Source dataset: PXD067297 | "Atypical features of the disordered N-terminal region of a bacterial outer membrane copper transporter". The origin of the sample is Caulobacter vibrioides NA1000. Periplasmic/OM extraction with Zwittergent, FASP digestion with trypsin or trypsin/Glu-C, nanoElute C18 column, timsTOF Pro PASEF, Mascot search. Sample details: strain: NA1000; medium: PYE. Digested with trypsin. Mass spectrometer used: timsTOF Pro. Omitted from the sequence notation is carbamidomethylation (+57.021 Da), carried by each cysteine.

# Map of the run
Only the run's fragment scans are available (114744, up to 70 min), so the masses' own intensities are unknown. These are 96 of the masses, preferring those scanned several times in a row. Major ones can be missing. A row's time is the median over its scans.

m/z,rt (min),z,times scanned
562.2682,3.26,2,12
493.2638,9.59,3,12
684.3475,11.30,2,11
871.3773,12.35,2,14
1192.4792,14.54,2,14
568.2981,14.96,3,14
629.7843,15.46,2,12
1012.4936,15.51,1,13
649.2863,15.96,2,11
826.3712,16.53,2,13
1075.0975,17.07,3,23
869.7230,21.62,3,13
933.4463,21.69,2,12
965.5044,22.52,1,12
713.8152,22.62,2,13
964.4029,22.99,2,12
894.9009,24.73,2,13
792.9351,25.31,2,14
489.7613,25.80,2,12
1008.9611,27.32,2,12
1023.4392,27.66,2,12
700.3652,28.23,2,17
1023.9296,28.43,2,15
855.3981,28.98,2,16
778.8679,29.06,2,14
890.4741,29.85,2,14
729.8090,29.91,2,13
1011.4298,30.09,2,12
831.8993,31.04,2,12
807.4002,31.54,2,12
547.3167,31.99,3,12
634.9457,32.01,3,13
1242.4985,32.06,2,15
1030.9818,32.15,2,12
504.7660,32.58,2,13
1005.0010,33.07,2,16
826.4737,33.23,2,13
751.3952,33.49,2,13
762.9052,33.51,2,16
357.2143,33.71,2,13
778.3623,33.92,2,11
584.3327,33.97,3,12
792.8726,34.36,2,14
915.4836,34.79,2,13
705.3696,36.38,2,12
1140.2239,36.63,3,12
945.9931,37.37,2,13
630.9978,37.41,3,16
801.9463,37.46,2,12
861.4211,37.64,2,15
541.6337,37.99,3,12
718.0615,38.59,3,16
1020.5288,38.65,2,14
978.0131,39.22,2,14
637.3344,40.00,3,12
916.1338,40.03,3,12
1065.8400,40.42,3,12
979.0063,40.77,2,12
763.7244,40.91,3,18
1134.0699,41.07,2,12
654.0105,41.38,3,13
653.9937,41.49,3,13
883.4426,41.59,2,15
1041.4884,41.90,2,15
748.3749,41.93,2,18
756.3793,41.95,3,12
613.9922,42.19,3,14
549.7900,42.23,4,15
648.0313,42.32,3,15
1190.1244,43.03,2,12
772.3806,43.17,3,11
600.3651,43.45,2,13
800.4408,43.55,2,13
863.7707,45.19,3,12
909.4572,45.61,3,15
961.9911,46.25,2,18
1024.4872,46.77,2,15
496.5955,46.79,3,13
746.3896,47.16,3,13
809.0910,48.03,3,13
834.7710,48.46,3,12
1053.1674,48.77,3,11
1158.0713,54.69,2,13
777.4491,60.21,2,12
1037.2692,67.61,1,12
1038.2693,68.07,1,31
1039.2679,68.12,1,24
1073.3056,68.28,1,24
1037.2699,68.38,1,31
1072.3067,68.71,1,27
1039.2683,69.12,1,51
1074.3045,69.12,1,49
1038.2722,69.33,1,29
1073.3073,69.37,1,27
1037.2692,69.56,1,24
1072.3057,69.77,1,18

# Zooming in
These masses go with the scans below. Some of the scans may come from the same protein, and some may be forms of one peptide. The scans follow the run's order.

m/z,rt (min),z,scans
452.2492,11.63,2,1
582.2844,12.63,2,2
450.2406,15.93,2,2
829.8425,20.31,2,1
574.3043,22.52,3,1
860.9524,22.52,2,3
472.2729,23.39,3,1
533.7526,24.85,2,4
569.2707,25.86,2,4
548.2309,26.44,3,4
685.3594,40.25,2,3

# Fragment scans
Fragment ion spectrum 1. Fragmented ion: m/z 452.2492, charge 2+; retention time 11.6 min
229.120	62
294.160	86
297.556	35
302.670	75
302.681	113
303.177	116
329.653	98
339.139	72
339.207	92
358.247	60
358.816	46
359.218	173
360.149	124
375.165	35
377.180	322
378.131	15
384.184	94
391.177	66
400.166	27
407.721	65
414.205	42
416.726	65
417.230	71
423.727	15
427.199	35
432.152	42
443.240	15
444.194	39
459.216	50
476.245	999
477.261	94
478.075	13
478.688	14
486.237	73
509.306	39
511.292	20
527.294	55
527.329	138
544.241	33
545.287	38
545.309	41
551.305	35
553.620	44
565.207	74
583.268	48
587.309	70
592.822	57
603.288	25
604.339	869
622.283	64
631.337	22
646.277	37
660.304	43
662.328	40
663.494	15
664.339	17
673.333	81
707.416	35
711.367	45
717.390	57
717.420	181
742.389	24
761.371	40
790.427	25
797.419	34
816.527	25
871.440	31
Proposed peptides:
1. ADLKVSDR [very strong]
Assignments:
294.160	y_5-NH3++
302.670	y_5++
359.218	y_6++
360.149	y_3-NH3
377.180	y_3
407.721	y_7-H2O++
416.726	y_7++
443.240	prec-H2O++
459.216	y_4-NH3
476.245	y_4
509.306	b_5-H2O
527.329	b_5
587.309	y_5-NH3
604.339	y_5
711.367	b_7-H2O
717.420	y_6

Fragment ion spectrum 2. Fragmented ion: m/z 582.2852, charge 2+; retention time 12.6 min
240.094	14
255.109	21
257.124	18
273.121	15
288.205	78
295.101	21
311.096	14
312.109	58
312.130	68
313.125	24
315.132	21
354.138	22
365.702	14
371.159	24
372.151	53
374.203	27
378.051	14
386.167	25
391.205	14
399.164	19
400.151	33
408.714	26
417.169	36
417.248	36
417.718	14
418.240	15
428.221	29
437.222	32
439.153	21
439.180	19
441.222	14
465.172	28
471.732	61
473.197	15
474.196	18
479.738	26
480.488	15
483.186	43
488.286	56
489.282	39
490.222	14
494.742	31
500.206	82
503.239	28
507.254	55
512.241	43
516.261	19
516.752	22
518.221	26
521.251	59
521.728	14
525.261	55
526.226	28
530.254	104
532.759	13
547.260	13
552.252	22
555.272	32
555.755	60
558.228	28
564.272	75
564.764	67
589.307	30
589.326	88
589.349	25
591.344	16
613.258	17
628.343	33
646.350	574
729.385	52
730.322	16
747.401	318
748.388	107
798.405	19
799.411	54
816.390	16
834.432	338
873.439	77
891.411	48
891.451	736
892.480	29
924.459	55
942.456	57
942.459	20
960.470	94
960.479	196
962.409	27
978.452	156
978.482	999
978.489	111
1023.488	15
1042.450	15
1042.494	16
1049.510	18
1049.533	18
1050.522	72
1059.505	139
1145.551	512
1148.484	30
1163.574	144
Proposed peptides:
1. NASGSTGTAELR [very strong]
Assignments:
255.109	b_3-H2O
273.121	b_3
288.205	y_2
312.130	b_4-H2O
374.203	y_7++
399.164	b_5-H2O
400.151	b_5-NH3
408.714	y_8-H2O++
417.169	b_5
417.248	y_3
417.718	y_8++
437.222	y_9-H2O++
488.286	y_4
490.222	a_6
500.206	b_6-H2O
516.261	y_11-H2O++
516.752	y_11-NH3++
518.221	b_6
525.261	y_11++
589.326	y_5
628.343	y_6-H2O
646.350	y_6
729.385	y_7-H2O
747.401	y_7
834.432	y_8
873.439	y_9-H2O
891.451	y_9
960.479	y_10-H2O
978.482	y_10
1049.533	y_11

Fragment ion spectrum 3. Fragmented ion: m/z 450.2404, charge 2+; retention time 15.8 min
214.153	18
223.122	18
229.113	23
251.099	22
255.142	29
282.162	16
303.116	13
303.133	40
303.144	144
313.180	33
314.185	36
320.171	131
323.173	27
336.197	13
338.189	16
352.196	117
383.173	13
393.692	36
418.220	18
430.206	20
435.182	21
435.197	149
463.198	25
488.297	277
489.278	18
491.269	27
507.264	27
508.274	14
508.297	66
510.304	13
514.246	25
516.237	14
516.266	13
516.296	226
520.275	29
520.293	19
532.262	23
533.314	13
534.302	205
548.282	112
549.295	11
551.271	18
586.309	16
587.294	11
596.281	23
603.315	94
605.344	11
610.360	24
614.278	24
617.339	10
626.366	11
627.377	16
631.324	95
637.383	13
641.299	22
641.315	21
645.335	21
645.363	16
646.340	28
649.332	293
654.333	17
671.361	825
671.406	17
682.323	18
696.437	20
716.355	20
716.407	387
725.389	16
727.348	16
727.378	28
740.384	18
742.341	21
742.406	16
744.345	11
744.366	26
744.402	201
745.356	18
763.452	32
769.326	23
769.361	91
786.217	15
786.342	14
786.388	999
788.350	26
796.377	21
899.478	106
Proposed peptides:
1. IDYRPVH [very strong]
Assignments:
255.142	y_2
320.171	int. YR
323.173	b_5++
352.196	y_3
393.692	y_6++
435.197	int. DYR
491.269	y_4-NH3
508.297	y_4
548.282	b_4
617.339	a_5
645.335	b_5
654.333	y_5-NH3
671.361	y_5
716.407	a_6
727.378	b_6-NH3
744.402	b_6
769.361	y_6-NH3
786.388	y_6

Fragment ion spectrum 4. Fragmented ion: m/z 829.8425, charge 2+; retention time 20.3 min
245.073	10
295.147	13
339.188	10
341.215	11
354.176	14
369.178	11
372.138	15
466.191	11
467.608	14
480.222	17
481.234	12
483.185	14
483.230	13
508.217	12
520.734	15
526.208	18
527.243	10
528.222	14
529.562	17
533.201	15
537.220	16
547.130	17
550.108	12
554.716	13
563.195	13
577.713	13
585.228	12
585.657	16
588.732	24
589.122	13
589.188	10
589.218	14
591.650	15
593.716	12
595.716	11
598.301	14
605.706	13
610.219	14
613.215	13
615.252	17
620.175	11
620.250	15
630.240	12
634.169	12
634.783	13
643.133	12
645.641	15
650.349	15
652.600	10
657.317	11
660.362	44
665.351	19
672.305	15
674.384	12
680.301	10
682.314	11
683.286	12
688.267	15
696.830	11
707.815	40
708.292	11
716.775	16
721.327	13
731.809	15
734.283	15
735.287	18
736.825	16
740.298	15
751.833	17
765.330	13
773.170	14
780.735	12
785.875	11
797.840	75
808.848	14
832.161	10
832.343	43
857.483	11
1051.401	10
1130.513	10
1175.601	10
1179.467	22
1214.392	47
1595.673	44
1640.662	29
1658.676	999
Proposed peptides:
1. EDFSDRNDAEWM[Oxidation]K [strong]
Assignments:
245.073	b_2
480.222	y_3
680.301	y_5
707.815	y_11++
765.330	y_12++
797.840	prec-CH4SO++
1179.467	b_10
1658.676	prec

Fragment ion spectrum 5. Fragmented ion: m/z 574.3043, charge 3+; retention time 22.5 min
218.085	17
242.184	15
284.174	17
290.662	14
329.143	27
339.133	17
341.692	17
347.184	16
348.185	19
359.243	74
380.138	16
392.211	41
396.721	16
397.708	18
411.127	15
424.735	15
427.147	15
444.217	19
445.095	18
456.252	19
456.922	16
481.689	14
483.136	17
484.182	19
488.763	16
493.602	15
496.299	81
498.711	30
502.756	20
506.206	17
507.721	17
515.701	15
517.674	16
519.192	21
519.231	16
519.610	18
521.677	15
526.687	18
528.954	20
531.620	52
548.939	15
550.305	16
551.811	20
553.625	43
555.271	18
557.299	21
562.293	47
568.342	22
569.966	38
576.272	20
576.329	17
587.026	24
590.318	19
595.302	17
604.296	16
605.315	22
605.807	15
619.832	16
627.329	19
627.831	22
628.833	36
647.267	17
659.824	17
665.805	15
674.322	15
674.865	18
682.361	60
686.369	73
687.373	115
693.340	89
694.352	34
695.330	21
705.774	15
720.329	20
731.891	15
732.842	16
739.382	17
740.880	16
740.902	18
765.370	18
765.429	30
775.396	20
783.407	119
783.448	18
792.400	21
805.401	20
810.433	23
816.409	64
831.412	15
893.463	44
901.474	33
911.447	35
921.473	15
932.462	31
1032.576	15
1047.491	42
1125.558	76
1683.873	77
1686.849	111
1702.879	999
Proposed peptides:
1. QPELKDVQTDAHLAR [very strong]
Assignments:
284.174	y_5++
341.692	y_6++
347.184	b_6-H2O++
359.243	y_3
392.211	y_7++
396.721	b_7-H2O++
456.252	y_12+++
496.299	y_4
531.620	y_14+++
550.305	y_5-NH3
604.296	b_11-H2O++
627.329	y_11++
627.831	y_11++ iso1
674.865	y_12-H2O++
682.361	y_6
694.352	b_6-NH3
739.382	y_13-H2O++
765.370	b_14-NH3++
783.407	y_7
810.433	b_7
893.463	y_8-H2O
921.473	b_8-NH3
1125.558	y_10

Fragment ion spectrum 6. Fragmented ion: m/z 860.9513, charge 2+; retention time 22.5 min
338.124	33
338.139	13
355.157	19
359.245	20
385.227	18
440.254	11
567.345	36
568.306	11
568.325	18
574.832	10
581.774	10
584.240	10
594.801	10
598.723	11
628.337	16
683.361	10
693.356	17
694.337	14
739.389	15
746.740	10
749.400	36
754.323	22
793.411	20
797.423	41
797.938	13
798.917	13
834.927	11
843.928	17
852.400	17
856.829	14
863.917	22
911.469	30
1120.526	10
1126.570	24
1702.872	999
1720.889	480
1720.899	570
Proposed peptides:
1. QPELKDVQTDAHLAR [strong]
Assignments:
338.139	b_3-NH3
355.157	b_3
359.245	y_3
567.345	y_5
693.356	b_6-H2O
694.337	b_6-NH3
739.389	y_13-H2O++
793.411	b_7-NH3
911.469	y_8
1720.899	prec

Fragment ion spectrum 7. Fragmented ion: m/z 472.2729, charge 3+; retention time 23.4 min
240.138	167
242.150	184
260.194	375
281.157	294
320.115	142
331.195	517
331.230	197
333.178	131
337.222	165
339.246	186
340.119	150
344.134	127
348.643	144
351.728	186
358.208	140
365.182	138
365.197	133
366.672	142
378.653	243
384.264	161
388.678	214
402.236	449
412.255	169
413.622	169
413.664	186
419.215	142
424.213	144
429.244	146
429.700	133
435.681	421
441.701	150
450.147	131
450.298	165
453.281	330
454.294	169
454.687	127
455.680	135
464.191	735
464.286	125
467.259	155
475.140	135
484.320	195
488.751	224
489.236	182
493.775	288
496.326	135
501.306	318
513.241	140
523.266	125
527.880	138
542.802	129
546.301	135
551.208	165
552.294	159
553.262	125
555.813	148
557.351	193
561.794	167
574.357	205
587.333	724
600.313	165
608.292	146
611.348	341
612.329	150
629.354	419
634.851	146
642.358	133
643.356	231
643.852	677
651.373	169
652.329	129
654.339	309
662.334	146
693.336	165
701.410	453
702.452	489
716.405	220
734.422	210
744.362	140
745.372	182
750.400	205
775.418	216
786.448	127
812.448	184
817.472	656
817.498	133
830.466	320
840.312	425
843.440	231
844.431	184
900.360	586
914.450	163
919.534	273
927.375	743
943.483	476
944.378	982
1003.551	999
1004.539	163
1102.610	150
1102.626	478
Proposed peptides:
1. LQAVWDKKADLK [very strong]
Assignments:
242.150	b_2
260.194	y_2
351.728	y_6++
412.255	b_4
493.775	y_8-NH3++
542.802	y_9-H2O++
574.357	y_5
587.333	y_10++
634.851	b_11++
642.358	y_11-H2O++
651.373	y_11++
702.452	y_6
817.472	y_7
1003.551	y_8
1102.626	y_9

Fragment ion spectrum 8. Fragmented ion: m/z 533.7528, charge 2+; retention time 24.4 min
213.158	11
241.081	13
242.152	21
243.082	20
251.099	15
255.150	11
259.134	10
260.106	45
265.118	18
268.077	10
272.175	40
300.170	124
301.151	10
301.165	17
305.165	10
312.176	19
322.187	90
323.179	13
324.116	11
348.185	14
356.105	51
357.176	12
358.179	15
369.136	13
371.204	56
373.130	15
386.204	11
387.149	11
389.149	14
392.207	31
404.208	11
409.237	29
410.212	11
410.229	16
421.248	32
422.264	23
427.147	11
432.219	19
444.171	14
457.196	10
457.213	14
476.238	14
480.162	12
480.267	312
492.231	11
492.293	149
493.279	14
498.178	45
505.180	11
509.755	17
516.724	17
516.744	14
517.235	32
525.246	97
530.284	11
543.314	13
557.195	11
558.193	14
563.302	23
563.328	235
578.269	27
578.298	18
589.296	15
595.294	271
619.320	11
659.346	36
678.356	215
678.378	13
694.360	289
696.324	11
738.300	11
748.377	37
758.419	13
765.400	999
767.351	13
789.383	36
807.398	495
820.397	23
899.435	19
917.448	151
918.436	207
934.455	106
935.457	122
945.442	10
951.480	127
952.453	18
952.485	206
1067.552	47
Proposed peptides:
1. MQEDAAVFR [very strong]
Assignments:
243.082	b_2-NH3
260.106	b_2
322.187	y_2
357.176	int. DAAV
387.149	int. EDAA
389.149	b_3
444.171	int. QEDA
492.293	y_4
563.328	y_5
678.356	y_6
789.383	y_7-H2O
807.398	y_7
917.448	y_8-H2O
918.436	y_8-NH3
935.457	y_8

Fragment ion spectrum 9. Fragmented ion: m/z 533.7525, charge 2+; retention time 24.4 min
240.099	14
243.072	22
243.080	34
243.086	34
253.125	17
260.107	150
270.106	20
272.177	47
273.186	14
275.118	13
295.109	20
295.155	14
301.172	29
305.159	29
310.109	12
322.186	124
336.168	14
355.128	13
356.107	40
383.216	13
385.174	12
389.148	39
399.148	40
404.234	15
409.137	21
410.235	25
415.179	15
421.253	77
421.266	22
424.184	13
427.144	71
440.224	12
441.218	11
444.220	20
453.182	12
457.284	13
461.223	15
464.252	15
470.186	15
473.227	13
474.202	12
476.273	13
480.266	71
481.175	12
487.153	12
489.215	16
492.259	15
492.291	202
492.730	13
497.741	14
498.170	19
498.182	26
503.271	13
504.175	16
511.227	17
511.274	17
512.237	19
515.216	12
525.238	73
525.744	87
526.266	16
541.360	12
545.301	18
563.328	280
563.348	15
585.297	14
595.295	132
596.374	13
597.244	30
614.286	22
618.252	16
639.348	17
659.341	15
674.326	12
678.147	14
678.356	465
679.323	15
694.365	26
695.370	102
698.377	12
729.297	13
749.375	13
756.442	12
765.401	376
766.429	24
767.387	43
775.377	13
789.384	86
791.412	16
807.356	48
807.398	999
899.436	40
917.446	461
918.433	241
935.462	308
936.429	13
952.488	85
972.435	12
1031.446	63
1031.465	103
The same precursor as scan 8 and at about the same time. Shared peaks include that scan's b_2, b_3, y_2, y_4, y_5, y_6, y_7 and y_8.
Proposed peptides:
1. MQEDAAVFR [very strong]
Assignments:
243.080	b_2-NH3
260.107	b_2
305.159	y_2-NH3
322.186	y_2
389.148	b_3
421.253	y_3
487.153	b_4-NH3
492.291	y_4
504.175	b_4
525.238	prec-NH3++
525.744	prec-NH3++ iso1
563.328	y_5
678.356	y_6
789.384	y_7-H2O
807.398	y_7
917.446	y_8-H2O
918.433	y_8-NH3
935.462	y_8

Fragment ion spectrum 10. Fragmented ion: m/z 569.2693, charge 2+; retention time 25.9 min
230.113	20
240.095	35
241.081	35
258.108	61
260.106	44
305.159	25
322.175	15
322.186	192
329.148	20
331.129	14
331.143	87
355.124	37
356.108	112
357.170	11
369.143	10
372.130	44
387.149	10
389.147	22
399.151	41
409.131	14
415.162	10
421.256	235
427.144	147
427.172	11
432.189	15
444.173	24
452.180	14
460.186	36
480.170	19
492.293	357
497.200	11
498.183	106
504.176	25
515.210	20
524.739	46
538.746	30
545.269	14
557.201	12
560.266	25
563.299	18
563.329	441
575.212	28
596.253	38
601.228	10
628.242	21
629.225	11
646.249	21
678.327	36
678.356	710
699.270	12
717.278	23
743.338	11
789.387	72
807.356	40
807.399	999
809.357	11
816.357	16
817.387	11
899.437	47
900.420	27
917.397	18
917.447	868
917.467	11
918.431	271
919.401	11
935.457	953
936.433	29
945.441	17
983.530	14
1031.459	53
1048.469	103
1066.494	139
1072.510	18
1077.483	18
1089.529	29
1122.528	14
Compared with scan 8, this peptide measures about 71.03 Da heavier. Recurring here: scan 8's y_2, y_4, y_5, y_6, y_7 and y_8. Moved by the same mass: scan 8's b_2 to 331.143 (b_3 here), b_3 to 460.186 (b_4 here).
Proposed peptides:
1. AMQEDAAVFR [very strong]
Assignments:
230.113	int. QE-CO
258.108	int. QE
260.106	int. MQ
305.159	y_2-NH3
322.186	y_2
331.143	b_3
387.149	int. EDAA
389.147	int. MQE
421.256	y_3
432.189	a_4
444.173	int. QEDA
460.186	b_4
492.293	y_4
504.176	int. MQED
557.201	b_5-H2O
560.266	prec-H2O++
563.329	y_5
575.212	b_5
628.242	b_6-H2O
629.225	b_6-NH3
646.249	b_6
678.356	y_6
699.270	b_7-H2O
789.387	y_7-H2O
807.399	y_7
816.357	b_8
917.447	y_8-H2O
918.431	y_8-NH3
935.457	y_8
1066.494	y_9

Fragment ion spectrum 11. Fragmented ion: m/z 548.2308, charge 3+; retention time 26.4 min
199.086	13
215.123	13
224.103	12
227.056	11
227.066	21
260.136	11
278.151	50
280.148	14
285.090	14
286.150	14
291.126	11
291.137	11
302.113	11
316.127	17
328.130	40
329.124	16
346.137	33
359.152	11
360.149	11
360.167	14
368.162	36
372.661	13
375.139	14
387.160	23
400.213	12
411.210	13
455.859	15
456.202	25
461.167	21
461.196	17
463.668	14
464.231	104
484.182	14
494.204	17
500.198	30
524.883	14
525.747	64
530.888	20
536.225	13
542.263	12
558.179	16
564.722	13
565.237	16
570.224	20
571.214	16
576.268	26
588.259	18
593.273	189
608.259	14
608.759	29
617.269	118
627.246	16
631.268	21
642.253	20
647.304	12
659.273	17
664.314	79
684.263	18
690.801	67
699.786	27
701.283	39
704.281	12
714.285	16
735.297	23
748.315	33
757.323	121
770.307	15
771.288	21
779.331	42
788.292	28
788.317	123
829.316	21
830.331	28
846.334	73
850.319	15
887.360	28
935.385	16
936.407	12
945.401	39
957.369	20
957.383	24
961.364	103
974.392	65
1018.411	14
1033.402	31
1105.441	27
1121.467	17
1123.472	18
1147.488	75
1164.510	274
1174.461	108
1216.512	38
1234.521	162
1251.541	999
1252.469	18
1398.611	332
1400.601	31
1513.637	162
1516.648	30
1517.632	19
Compared with scan 4, this peptide measures about 16.00 Da lighter. Shifted by that mass, divided by the ion's charge: scan 4's y_3 to 464.231, y_5 to 664.314, y_12++ to 757.323.
Proposed peptides:
1. EDFSDRNDAEWMK [very strong]
Assignments:
227.066	b_2-H2O
278.151	y_2
316.127	int. EW
461.167	b_4-H2O
464.231	y_3
593.273	y_4
617.269	y_10-H2O++
664.314	y_5
690.801	y_11-H2O++
748.315	y_12-H2O++
757.323	y_12++
779.331	y_6
846.334	b_7-H2O
961.364	b_8-H2O
1147.488	y_9-NH3
1164.510	y_9
1234.521	y_10-NH3
1251.541	y_10
1398.611	y_11
1513.637	y_12

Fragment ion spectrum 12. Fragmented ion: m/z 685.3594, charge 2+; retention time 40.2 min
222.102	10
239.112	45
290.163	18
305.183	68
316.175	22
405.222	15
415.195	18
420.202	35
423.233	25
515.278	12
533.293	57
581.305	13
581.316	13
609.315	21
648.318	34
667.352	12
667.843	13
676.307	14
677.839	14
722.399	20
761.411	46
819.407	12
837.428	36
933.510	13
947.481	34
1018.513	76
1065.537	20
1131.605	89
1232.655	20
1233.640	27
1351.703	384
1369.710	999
Proposed peptides:
1. HTLAWLDLDTGK [very strong]
Assignments:
239.112	b_2
305.183	y_3
405.222	b_4-H2O
415.195	int. WLD
420.202	y_4
423.233	b_4
515.278	y_5-H2O
533.293	y_5
581.316	a_5
609.315	b_5
648.318	y_6
722.399	b_6
761.411	y_7
819.407	b_7-H2O
837.428	b_7
947.481	y_8
1018.513	y_9
1065.537	b_9
1131.605	y_10
1232.655	y_11
1369.710	prec

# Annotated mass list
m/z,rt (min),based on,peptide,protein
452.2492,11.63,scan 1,ADLKVSDR,Succinate dehydrogenase flavoprotein subunit (A0A0H3CCQ9)
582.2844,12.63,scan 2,NASGSTGTAELR,Succinate dehydrogenase flavoprotein subunit (A0A0H3CCQ9)
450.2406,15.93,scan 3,IDYRPVH,Succinate dehydrogenase flavoprotein subunit (A0A0H3CCQ9)
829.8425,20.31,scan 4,EDFSDRNDAEWM[Oxidation]K,Succinate dehydrogenase flavoprotein subunit (A0A0H3CCQ9)
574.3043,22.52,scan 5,QPELKDVQTDAHLAR,Succinate dehydrogenase flavoprotein subunit (A0A0H3CCQ9)
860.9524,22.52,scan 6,QPELKDVQTDAHLAR,Succinate dehydrogenase flavoprotein subunit (A0A0H3CCQ9)
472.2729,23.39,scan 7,LQAVWDKKADLK,Succinate dehydrogenase flavoprotein subunit (A0A0H3CCQ9)
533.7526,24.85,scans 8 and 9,MQEDAAVFR,Succinate dehydrogenase flavoprotein subunit (A0A0H3CCQ9)
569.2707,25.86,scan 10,AMQEDAAVFR,Succinate dehydrogenase flavoprotein subunit (A0A0H3CCQ9)
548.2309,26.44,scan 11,EDFSDRNDAEWMK,Succinate dehydrogenase flavoprotein subunit (A0A0H3CCQ9)
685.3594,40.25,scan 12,HTLAWLDLDTGK,Succinate dehydrogenase flavoprotein subunit (A0A0H3CCQ9)

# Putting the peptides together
- Scans 1, 2, 3, 4, 5, 6, 7, 8, 9, 10, 11 and 12: 9 peptides of Succinate dehydrogenase flavoprotein subunit (CCNA_03642, A0A0H3CCQ9). These scans cover residues 430-444, 450-461, 467-476, 488-503, 544-568 and 571-577 of its 595 residues.